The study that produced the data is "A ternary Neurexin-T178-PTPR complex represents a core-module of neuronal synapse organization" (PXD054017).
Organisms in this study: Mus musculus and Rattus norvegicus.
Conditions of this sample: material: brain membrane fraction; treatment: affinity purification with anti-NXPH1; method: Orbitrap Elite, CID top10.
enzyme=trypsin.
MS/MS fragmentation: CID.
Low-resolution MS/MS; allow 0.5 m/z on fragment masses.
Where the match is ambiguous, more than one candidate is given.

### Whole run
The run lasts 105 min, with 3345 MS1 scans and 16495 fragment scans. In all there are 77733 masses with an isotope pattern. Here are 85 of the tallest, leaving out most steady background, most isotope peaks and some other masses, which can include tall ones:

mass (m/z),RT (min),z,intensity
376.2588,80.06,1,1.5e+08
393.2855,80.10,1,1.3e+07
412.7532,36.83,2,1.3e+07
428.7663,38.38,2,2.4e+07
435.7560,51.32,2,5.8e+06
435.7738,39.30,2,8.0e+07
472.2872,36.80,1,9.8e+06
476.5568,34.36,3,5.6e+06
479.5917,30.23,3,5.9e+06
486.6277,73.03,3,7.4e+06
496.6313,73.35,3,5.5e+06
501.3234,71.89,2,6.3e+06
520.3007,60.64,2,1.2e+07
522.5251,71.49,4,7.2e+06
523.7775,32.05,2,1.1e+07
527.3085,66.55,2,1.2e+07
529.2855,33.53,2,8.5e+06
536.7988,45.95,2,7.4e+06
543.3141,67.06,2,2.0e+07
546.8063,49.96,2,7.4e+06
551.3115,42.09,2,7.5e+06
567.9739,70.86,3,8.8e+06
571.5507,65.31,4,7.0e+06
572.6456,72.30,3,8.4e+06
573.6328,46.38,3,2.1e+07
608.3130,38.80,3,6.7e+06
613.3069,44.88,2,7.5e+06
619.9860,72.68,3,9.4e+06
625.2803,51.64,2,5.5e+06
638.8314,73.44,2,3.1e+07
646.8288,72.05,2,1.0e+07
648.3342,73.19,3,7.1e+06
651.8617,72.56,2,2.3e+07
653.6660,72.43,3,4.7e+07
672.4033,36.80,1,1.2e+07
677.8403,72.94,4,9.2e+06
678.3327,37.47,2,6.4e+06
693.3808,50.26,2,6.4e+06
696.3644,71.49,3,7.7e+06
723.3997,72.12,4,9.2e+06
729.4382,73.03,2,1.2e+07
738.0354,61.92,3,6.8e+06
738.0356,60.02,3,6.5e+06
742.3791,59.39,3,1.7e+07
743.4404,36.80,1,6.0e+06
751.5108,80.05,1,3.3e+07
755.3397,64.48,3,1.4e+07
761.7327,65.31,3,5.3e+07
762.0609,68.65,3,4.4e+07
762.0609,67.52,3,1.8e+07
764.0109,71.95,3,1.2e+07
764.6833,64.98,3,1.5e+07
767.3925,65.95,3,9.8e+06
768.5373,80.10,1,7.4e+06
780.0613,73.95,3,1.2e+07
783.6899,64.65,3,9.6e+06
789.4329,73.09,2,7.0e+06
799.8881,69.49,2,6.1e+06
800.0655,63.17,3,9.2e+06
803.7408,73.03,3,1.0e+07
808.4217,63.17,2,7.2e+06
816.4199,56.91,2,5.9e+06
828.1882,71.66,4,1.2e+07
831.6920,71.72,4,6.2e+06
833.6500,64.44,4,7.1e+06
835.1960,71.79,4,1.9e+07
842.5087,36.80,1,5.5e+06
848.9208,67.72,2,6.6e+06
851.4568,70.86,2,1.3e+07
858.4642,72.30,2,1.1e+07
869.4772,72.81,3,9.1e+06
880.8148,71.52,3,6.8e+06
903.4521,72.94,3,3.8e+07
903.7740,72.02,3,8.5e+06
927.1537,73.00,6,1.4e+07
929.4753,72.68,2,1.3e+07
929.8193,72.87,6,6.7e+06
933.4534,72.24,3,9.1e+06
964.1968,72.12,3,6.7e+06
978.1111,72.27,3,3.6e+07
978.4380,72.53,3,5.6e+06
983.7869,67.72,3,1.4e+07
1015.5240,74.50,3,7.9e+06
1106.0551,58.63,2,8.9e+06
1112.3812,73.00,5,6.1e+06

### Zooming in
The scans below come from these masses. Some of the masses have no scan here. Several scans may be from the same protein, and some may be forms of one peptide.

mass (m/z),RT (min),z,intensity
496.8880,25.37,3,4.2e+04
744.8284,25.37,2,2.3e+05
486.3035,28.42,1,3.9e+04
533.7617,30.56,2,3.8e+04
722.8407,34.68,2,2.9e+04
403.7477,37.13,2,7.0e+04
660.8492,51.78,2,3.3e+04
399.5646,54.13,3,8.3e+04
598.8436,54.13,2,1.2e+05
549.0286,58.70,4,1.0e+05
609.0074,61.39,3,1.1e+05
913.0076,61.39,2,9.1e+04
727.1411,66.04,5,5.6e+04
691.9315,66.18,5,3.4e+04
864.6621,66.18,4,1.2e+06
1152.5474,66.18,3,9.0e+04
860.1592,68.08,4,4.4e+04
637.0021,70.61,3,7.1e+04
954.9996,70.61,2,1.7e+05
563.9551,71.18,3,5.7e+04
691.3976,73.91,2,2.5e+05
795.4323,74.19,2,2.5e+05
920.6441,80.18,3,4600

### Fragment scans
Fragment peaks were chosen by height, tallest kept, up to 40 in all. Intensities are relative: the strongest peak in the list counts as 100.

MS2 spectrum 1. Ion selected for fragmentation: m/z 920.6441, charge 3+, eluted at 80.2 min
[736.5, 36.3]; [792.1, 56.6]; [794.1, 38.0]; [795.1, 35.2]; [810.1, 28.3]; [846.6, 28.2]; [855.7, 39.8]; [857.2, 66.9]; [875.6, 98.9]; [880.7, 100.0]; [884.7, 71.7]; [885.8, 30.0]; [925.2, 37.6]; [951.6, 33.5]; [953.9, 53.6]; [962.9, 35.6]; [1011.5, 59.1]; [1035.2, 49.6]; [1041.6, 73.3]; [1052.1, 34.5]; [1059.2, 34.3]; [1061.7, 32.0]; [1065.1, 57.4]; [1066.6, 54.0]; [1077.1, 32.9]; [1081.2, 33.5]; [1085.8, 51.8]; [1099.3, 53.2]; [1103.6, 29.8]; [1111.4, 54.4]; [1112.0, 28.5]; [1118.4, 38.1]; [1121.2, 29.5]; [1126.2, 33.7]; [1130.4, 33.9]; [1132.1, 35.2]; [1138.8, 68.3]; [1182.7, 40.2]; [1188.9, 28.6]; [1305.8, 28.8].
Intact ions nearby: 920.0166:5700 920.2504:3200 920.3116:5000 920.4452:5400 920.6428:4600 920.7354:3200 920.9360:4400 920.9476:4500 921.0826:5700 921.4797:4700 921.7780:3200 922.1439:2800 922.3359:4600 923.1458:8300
Annotation: -
Ranking: no reliable match

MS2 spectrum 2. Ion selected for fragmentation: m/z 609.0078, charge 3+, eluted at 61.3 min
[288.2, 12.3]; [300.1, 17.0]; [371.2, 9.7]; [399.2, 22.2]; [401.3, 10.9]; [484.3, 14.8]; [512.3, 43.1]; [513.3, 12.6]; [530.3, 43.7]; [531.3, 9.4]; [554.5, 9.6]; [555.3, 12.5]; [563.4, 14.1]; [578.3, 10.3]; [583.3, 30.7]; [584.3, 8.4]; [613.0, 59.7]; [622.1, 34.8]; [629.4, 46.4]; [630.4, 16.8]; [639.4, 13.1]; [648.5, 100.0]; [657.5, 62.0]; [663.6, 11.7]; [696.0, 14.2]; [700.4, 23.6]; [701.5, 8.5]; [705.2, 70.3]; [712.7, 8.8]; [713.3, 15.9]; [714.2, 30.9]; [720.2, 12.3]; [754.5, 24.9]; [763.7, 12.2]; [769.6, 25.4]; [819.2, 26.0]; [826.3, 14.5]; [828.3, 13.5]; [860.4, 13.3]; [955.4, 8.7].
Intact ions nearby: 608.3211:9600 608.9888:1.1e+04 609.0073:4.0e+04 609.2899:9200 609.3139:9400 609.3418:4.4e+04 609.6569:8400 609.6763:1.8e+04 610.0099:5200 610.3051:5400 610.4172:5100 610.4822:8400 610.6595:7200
Annotation:
- y2, 288.2
- y3, 401.3
- y4, 530.3
- y5, 629.4
- y6, 700.4
- y12(2+), 622.1
- y13(2+), 657.5
- y14(2+), 714.2
- y15(2+), 763.7
- y16(2+), 828.3
- b3, 300.1
- b4, 399.2
- b5, 512.3
- b6, 583.3
- b12(2+), 563.4
- b14(2+), 648.5
- b15(2+), 713.3
- b16(2+), 769.6
- b17(2+), 826.3
- b12-18(2+), 554.5
- b14-18(2+), 639.4
- a4, 371.2
- a6, 555.3
- b10(2+) or a5, 484.3
- y4 M+1, 531.3
- b6 M+1, 584.3
- y5 M+1, 630.4
- y6 M+1, 701.5
Ranking:
1. VAEVIAPTADGTAVELIR (prob. 0.99)

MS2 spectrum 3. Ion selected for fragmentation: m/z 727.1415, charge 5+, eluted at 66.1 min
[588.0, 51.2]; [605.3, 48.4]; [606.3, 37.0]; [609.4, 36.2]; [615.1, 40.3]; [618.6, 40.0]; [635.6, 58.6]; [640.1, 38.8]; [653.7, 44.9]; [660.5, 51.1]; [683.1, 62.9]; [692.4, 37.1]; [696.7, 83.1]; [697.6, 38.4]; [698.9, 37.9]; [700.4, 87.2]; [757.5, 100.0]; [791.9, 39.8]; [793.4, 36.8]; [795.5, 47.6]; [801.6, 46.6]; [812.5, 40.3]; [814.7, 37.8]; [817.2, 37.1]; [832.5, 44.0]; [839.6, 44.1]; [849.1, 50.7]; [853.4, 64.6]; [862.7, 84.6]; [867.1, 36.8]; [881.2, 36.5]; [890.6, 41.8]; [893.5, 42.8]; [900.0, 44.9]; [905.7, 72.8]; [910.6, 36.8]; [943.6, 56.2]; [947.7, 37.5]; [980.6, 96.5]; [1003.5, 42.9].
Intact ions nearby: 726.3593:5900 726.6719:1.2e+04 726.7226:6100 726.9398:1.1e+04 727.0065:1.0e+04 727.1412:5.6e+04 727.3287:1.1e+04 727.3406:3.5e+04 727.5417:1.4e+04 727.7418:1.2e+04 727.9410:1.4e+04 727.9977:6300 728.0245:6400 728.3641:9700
Annotation:
- y16(2+), 853.4
Ranking:
1. GDVIDDWC(cam)RC(cam)DLSAFDASGLPNC(cam)SPLPQPVLR with an M+1 precursor (prob. 0.35)

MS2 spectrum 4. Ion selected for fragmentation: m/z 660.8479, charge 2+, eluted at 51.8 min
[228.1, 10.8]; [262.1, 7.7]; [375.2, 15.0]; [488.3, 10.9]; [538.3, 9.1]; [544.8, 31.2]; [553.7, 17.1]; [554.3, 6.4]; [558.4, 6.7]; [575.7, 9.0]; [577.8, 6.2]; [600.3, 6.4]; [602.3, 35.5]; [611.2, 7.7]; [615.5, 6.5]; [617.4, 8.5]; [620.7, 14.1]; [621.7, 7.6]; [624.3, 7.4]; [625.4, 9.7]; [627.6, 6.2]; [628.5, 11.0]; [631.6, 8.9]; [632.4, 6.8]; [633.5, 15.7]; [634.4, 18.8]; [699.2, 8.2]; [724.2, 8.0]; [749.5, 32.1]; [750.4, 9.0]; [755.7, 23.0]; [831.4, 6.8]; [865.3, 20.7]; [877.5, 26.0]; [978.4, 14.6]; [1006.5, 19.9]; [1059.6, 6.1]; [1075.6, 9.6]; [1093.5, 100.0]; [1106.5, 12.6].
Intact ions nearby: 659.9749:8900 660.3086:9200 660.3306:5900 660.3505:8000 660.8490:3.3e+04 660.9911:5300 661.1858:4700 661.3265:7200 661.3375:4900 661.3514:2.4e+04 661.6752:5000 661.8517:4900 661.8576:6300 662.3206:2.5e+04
Annotation:
- y2, 262.1
- y3, 375.2
- y4, 488.3
- y5, 602.3
- y6, 749.5
- y7, 877.5
- y8, 1006.5
- y9, 1093.5
- y10(2+), 611.2
- b2, 228.1
- b9, 1059.6
- y9-18, 1075.6
- y9-18(2+), 538.3
- b5-18, 554.3
- y6 M+1, 750.4
Ranking:
1. VQSEQFNLLSR (prob. 0.99)

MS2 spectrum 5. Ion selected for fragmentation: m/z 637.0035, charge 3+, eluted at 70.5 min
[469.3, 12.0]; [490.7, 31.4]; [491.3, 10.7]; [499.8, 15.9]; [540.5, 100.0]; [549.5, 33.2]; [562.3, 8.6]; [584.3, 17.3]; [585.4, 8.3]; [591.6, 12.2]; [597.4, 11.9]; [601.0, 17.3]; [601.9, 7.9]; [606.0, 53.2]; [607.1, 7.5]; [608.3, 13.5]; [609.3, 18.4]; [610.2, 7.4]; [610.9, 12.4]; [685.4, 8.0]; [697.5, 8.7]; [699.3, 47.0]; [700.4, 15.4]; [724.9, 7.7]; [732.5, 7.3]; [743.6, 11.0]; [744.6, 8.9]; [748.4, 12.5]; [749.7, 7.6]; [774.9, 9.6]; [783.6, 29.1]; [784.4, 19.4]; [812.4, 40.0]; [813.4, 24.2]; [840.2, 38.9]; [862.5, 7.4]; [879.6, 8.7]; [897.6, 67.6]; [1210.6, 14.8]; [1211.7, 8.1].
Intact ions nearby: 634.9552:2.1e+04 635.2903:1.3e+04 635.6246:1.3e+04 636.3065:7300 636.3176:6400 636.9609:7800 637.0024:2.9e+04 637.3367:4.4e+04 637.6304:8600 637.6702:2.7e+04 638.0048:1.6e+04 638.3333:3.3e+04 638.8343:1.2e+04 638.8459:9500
Annotation:
- y6, 699.3
- y7, 812.4
- b6, 685.4
- b9(2+), 499.8
- b10(2+), 549.5
- b11, 1210.6
- b11(2+), 606.0
- b14(2+), 783.6
- b15(2+), 840.2
- b16(2+), 897.6
- y5-18, 584.3
- b9-18(2+), 490.7
- b10-18(2+), 540.5
- b14-17(2+) or b14-18(2+), 774.9
- y5-18 M+1, 585.4
- y6 M+1, 700.4
- y7 M+1, 813.4
- b11 M+1, 1211.7
Ranking:
1. RGNEDIVITVIPEEIDP (prob. 0.99)

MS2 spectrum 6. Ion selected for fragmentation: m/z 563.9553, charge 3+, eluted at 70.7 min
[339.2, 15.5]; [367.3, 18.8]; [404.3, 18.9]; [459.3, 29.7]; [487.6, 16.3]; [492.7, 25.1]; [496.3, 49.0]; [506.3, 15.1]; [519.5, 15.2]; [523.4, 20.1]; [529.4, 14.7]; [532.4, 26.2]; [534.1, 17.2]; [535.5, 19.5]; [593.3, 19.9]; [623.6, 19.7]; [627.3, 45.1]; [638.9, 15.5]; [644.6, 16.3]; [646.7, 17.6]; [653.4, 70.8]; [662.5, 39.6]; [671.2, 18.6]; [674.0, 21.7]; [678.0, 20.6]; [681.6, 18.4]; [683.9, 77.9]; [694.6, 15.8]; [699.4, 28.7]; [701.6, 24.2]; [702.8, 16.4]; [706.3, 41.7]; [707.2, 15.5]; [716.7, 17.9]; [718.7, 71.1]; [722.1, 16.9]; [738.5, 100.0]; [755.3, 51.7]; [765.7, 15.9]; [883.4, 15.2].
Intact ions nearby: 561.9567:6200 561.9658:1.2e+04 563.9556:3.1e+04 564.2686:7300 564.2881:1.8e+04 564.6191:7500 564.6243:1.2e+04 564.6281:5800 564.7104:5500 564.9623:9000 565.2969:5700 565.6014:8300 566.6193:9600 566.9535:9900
Annotation:
- y4, 496.3
- y5, 627.3
- y6, 755.3
- y7, 883.4
- y8(2+), 492.7
- y11(2+), 653.4
- b6, 593.3
- b7, 706.3
- b8(2+), 404.3
- b10(2+), 532.4
- b12(2+), 671.2
- b4-18, 367.3
- b10-18(2+), 523.4
- b12-18(2+), 662.5
- b7 M+1, 707.2
Ranking:
1. ALTVPE(-h2o)LTQQMFDSK (prob. 0.65)
2. ALT(-h2o)VPELTQQMFDSK (prob. 0.15)
The fragments leave the site open.

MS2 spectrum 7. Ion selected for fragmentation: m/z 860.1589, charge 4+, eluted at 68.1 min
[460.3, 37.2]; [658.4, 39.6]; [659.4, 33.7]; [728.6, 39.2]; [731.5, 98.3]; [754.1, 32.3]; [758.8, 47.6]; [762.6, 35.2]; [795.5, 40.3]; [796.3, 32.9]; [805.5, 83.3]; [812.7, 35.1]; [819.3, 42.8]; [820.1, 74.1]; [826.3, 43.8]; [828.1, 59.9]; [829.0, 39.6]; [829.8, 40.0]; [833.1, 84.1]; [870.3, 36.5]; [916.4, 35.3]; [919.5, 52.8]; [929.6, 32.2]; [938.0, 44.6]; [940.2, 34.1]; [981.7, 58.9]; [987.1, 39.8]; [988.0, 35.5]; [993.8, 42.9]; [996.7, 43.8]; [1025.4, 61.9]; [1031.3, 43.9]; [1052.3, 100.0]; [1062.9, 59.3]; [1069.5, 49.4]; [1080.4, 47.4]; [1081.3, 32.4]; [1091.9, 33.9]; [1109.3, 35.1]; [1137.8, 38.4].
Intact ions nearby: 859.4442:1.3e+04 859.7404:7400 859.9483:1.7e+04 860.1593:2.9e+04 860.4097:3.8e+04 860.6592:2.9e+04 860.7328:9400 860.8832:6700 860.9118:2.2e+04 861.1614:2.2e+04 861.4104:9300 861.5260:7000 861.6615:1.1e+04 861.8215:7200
Annotation: -
Ranking: no confident match

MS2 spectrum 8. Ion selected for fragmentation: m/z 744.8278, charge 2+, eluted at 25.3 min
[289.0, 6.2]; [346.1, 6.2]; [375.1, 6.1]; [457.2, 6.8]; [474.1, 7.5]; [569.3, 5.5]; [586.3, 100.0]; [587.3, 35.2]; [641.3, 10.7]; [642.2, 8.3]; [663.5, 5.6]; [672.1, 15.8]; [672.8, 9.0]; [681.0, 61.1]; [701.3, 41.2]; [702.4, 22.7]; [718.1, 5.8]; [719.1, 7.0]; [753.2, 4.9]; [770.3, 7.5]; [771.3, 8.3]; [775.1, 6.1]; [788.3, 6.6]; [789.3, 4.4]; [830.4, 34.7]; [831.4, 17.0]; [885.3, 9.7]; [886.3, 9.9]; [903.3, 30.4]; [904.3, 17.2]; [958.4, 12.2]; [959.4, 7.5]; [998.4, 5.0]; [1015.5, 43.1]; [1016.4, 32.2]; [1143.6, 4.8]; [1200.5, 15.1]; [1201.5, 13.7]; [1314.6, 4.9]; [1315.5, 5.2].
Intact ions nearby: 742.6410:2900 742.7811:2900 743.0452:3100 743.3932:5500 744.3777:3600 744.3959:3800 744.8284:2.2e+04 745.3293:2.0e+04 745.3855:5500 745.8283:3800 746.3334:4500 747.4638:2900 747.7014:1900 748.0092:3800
Annotation:
- y3, 375.1
- y5, 586.3
- y6, 701.3
- y7, 830.4
- y8, 958.4
- y9, 1015.5
- y10, 1143.6
- y11, 1200.5
- y12(2+), 681.0
- b3, 289.0
- b4, 346.1
- b5, 474.1
- b8, 788.3
- b9, 903.3
- b13, 1314.6
- y5-17, 569.3
- y9-17, 998.4
- b5-17, 457.2
- b7-18, 641.3
- b8-18, 770.3
- b8-17, 771.3
- b9-18, 885.3
- b9-17, 886.3
- y5 M+1, 587.3
- y6 M+1, 702.4
- y7 M+1, 831.4
- b9 M+1, 904.3
- y8 M+1, 959.4
- y9 M+1, 1016.4
- y11 M+1, 1201.5
Ranking:
1. GAC(cam)GQGQEDPNSLR (prob. 0.99)

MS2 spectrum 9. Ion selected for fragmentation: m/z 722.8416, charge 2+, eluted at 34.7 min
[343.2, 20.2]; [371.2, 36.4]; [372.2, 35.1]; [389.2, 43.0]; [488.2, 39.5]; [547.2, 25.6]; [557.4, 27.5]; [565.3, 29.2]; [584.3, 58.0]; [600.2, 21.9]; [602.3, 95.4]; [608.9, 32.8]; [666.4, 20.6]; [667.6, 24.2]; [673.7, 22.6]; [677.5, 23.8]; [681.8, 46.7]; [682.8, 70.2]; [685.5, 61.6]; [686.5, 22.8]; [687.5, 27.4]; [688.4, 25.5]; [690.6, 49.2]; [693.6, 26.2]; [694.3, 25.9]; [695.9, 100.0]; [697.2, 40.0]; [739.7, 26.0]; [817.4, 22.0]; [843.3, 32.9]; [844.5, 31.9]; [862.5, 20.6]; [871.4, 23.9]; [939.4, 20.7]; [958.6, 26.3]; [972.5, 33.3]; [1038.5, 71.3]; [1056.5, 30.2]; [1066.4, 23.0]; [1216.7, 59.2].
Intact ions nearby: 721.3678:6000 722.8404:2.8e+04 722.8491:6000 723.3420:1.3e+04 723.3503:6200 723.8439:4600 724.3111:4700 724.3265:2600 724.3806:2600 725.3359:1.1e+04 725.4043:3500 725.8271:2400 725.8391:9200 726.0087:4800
Annotation: -
Ranking: no reliable match

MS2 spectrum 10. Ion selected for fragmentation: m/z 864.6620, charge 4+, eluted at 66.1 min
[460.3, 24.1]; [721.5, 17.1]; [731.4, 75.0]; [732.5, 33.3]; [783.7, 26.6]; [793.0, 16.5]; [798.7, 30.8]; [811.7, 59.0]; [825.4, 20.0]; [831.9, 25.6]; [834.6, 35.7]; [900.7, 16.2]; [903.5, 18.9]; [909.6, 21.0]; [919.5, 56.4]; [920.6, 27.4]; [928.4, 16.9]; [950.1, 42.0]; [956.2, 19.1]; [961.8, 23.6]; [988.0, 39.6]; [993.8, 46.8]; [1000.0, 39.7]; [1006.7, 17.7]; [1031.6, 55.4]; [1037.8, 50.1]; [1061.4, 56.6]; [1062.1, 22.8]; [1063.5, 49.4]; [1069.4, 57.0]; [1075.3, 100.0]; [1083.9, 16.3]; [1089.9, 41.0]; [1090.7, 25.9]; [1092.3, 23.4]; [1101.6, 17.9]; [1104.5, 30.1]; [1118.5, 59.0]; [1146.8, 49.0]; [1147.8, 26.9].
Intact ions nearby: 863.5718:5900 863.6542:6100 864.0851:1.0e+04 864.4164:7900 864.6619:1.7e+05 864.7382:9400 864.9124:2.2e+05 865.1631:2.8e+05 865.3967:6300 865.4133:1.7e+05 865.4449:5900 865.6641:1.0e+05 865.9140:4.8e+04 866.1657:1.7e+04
Annotation:
- y4, 460.3
- y7, 731.4
- y9, 919.5
- y10, 1006.7
- y11, 1063.5
- b18(2+), 1061.4
- b19(2+), 1089.9
- b20(2+), 1118.5
- b21(2+), 1146.8
- b28(3+), 961.8
- b9-17, 1092.3
- b12(2+) or y22(3+), 721.5
- y7 M+1, 732.5
- y9 M+1, 920.6
Ranking:
1. KESESC(cam)DC(cam)LQGFQLTHSLGGGTGSGMGTLLISK (prob. 0.90)

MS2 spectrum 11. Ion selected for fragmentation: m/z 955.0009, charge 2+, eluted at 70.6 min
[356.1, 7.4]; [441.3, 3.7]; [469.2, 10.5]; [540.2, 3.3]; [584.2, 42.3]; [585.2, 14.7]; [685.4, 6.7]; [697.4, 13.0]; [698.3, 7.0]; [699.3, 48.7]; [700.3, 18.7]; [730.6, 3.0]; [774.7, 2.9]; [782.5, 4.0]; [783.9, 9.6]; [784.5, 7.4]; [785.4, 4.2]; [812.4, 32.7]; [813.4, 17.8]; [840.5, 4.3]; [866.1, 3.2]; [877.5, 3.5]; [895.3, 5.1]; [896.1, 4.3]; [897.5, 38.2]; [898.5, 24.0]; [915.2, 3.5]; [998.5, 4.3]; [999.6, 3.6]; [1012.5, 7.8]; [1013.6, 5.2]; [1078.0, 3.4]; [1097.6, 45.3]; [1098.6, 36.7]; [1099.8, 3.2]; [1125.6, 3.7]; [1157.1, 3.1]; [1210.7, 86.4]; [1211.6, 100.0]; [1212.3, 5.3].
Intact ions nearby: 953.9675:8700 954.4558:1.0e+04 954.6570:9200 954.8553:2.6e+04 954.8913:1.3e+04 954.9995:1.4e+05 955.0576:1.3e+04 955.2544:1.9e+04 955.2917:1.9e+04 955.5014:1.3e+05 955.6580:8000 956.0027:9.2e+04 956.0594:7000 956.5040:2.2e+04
Same neutral mass as scan 5, at another charge and at about the same time. The peaks in common include scan 5's b6, b11, b14(2+), y6 and y7.
Annotation:
- y6, 699.3
- y7, 812.4
- y9, 1012.5
- y10, 1125.6
- b6, 685.4
- b7, 784.5
- b8, 897.5
- b9, 998.5
- b10, 1097.6
- b11, 1210.7
- b14(2+), 783.9
- y5-18, 584.2
- y5-18 M+1, 585.2
- y6 M+1, 700.3
- b7 M+1, 785.4
- y7 M+1, 813.4
- b8 M+1, 898.5
- y9 M+1, 1013.6
- b10 M+1, 1098.6
Ranking:
1. RGNEDIVITVIPEEIDP (prob. 0.90)

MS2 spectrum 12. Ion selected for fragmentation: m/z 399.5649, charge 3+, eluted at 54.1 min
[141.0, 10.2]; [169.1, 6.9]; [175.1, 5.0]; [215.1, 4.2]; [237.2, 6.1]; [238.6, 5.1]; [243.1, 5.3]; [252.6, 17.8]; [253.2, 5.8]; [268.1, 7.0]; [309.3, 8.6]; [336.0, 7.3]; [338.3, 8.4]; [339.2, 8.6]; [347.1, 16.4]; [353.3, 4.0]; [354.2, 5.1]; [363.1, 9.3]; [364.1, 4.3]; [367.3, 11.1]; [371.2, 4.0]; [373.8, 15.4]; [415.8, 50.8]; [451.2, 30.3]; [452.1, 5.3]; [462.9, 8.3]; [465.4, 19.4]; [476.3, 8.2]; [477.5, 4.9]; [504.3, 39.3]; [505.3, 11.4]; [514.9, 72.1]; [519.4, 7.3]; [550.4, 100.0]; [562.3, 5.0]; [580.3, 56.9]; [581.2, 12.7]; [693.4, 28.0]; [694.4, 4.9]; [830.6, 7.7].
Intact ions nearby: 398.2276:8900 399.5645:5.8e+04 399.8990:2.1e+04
Annotation:
- y1, 175.1
- y2, 338.3
- y3, 451.2
- y4, 580.3
- y5, 693.4
- y5(2+), 347.1
- y6, 830.6
- y6(2+), 415.8
- y7(2+), 465.4
- y8(2+), 514.9
- y9(2+), 550.4
- b2, 169.1
- b3, 268.1
- b4, 367.3
- b5, 504.3
- b5(2+), 252.6
- b6(2+), 309.3
- b7(2+), 373.8
- y4-18, 562.3
- a2, 141.0
- y3 M+1, 452.1
- b5 M+1, 505.3
- y4 M+1, 581.2
- y5 M+1, 694.4
Ranking:
1. PAVVHIELYR (prob. 0.99)

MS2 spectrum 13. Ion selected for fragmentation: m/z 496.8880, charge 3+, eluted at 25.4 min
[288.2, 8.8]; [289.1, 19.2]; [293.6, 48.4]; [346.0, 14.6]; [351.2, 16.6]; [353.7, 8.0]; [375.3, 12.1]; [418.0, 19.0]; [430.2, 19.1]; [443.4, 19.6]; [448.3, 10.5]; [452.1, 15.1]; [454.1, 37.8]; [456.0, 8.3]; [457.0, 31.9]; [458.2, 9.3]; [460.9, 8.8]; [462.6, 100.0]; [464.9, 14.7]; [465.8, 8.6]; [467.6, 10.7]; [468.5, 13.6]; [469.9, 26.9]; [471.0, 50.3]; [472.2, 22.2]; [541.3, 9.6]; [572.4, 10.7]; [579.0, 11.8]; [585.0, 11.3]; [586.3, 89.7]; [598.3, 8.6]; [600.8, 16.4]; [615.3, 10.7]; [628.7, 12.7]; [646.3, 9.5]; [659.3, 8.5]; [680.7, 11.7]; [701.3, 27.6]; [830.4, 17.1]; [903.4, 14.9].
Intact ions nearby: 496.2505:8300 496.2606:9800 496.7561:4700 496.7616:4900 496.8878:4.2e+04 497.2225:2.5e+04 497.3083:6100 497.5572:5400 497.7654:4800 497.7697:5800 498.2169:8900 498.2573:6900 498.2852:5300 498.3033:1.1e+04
Same neutral mass as scan 8, in a different charge state and at about the same time. Recurring here: scan 8's b3, b4, b9, y3, y5, y6, y7 and y12(2+).
Annotation:
- y2, 288.2
- y3, 375.3
- y5, 586.3
- y5(2+), 293.6
- y6, 701.3
- y6(2+), 351.2
- y7, 830.4
- y10(2+), 572.4
- y11(2+), 600.8
- y12(2+), 680.7
- b3, 289.1
- b4, 346.0
- b7, 659.3
- b9, 903.4
- b9(2+), 452.1
- b9-18(2+), 443.4
Ranking:
1. GAC(cam)GQGQEDPNSLR (prob. 0.99)

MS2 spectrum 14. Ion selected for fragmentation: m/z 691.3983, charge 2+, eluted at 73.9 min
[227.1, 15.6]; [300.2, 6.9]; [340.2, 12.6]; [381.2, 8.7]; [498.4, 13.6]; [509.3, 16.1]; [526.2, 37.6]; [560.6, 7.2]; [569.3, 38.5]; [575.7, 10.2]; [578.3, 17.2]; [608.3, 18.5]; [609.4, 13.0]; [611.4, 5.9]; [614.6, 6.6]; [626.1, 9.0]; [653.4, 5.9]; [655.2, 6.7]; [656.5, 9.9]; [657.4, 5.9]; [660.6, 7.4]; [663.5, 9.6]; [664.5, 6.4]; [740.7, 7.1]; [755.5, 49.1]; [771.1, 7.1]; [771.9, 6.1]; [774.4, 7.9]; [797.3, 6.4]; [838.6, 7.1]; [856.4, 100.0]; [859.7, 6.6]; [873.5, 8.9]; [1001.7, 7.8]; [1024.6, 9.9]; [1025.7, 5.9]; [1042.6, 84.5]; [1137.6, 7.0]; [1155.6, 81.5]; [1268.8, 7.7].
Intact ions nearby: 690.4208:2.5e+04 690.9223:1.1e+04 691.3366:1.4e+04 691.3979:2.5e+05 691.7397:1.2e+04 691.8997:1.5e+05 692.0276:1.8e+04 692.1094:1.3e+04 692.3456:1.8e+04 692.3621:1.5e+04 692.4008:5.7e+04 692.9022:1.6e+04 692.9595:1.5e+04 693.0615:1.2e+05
Annotation:
- y3, 381.2
- y4, 509.3
- y5, 608.3
- y6, 755.5
- y7, 856.4
- y8, 1042.6
- y9, 1155.6
- y9(2+), 578.3
- y10, 1268.8
- b2, 227.1
- b3, 340.2
- b4, 526.2
- b6, 774.4
- b7, 873.5
- b8, 1001.7
- y7-18, 838.6
- y8-18, 1024.6
- y9-18, 1137.6
- y9-18(2+), 569.3
- y10-18(2+), 626.1
- a4, 498.4
- y8-18 M+1, 1025.7
Ranking:
1. ILLWTFVQSFK (prob. 0.99)

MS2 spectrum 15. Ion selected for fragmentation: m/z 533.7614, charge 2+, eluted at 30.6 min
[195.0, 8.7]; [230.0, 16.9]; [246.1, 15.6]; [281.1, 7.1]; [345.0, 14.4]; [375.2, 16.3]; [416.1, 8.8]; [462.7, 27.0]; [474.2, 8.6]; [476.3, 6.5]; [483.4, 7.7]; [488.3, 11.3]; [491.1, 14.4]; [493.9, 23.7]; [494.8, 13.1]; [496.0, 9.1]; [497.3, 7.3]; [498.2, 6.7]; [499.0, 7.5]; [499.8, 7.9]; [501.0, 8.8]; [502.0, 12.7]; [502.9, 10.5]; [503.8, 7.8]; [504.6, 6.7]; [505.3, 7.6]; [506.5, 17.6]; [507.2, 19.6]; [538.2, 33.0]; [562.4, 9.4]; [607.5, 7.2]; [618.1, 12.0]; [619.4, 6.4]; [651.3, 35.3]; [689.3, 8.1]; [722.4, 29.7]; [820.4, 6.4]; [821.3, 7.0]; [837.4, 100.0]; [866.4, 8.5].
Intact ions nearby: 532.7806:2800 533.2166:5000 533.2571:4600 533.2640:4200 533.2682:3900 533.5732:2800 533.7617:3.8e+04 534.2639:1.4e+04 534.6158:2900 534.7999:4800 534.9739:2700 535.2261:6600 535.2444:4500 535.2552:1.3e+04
Annotation:
- y2, 246.1
- y3, 375.2
- y4, 538.2
- y5, 651.3
- y6, 722.4
- y7, 837.4
- y8(2+), 483.4
- b2, 230.0
- b3, 345.0
- b4, 416.1
- b7, 821.3
- y7-17, 820.4
- y8-18(2+), 474.2
Ranking:
1. TQDALYEAR (prob. 0.99)

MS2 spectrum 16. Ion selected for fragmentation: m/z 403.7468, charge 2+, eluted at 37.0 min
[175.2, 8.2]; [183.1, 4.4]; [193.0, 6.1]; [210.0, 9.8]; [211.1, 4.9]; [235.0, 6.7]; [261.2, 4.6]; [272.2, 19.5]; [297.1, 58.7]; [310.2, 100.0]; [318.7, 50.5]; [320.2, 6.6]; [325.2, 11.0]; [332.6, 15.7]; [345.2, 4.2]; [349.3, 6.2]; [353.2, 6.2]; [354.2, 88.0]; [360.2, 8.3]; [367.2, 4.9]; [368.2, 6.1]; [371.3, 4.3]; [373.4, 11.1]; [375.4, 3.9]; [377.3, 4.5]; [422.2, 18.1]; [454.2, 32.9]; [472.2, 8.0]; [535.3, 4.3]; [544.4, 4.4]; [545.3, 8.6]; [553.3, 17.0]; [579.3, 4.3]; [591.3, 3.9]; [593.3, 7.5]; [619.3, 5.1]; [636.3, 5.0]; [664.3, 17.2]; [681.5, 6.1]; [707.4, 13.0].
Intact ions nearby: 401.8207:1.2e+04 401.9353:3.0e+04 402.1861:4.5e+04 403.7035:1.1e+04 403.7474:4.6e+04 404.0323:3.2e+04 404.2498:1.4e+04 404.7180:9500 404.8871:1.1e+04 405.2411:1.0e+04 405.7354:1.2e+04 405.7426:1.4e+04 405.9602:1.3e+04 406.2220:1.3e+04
Annotation: -
Ranking: unknown

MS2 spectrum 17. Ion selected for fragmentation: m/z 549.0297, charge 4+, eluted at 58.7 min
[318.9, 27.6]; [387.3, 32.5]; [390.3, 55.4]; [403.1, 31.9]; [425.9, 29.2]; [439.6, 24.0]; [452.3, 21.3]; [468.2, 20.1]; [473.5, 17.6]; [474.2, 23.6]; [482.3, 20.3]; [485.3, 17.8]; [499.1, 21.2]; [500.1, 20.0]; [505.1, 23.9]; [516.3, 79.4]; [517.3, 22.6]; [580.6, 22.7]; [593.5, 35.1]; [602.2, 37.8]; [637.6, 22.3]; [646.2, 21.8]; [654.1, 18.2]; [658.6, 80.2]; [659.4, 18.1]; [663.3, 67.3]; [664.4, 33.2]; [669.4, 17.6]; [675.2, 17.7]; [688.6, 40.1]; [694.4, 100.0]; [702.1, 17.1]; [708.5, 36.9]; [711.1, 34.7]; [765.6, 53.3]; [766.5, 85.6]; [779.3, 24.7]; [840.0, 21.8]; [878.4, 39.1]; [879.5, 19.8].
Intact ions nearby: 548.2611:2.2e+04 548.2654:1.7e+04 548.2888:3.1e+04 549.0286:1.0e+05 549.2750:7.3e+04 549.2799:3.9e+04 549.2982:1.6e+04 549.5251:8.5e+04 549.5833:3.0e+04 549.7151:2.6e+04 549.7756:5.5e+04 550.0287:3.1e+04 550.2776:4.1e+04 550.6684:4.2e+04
Annotation:
- y4, 403.1
- y5, 516.3
- y6, 663.3
- y11(2+), 602.2
- y12(2+), 658.6
- y14(2+), 765.6
- y18(3+), 675.2
- b7, 779.3
- b7(2+), 390.3
- b8, 878.4
- b8(2+), 439.6
- b11(2+), 580.6
- b12(2+), 637.6
- b13(2+), 702.1
- y5 M+1, 517.3
- b8 M+1, 879.5
Ranking:
1. LGEHNIDVLE(-h2o)GNEQFINAAK (prob. 0.45)
2. LGEHNIDVLEGNE(-h2o)QFINAAK (prob. 0.40)
The fragments leave the site open.

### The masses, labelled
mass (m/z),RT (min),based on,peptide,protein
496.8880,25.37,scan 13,GAC(cam)GQGQEDPNSLR,Htra1
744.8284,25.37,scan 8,GAC(cam)GQGQEDPNSLR,Htra1
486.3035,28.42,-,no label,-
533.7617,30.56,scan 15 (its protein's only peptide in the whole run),TQDALYEAR,Cacna1b (rests on one peptide)
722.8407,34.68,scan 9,no label,-
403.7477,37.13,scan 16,no label,-
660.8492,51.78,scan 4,VQSEQFNLLSR,Rimbp2
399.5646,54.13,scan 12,PAVVHIELYR,Htra1
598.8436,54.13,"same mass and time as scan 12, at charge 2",PAVVHIELYR,Htra1
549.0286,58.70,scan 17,LGEHNIDVLE(-h2o)GNEQFINAAK (site uncertain),"Trypsin (P00761) of Sus scrofa, a contaminant"
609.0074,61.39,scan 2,VAEVIAPTADGTAVELIR,Rimbp2
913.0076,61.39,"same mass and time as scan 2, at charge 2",VAEVIAPTADGTAVELIR,Rimbp2
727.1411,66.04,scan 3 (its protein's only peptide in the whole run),GDVIDDWC(cam)RC(cam)DLSAFDASGLPNC(cam)SPLPQPVLR with an M+1 precursor (only a guess),"Astn2, if the peptide is right (rests on one peptide)"
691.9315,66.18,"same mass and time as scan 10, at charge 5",KESESC(cam)DC(cam)LQGFQLTHSLGGGTGSGMGTLLISK,Tubb2a (or a close relative)
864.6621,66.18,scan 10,KESESC(cam)DC(cam)LQGFQLTHSLGGGTGSGMGTLLISK,Tubb2a (or a close relative)
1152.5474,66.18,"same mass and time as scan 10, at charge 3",KESESC(cam)DC(cam)LQGFQLTHSLGGGTGSGMGTLLISK,Tubb2a (or a close relative)
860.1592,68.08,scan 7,no label,-
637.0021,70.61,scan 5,RGNEDIVITVIPEEIDP,Htra1
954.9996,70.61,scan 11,RGNEDIVITVIPEEIDP,Htra1
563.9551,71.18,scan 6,ALTVPE(-h2o)LTQQMFDSK (site uncertain),Tubb2a (or a close relative)
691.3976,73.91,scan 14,ILLWTFVQSFK,Cacna1a (or a close relative)
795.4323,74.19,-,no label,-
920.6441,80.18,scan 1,no label,-

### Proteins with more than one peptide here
- Scans 2 and 4: 2 peptides of RIMS-binding protein 2 (Rimbp2, Q80U40). These scans cover residues 63-73 and 550-567 of its 1072 residues.
- Scans 5, 8, 11, 12 and 13: 3 peptides of Serine protease HTRA1 (Htra1, Q9R118). These scans cover residues 153-166, 181-190 and 464-480 of its 480 residues.
- Scans 6 and 10: 2 peptides of Tubulin beta-2A chain (Tubb2a, Q7TMM9). These scans cover residues 122-154 and 283-297 of its 445 residues. Each could also come from a close relative.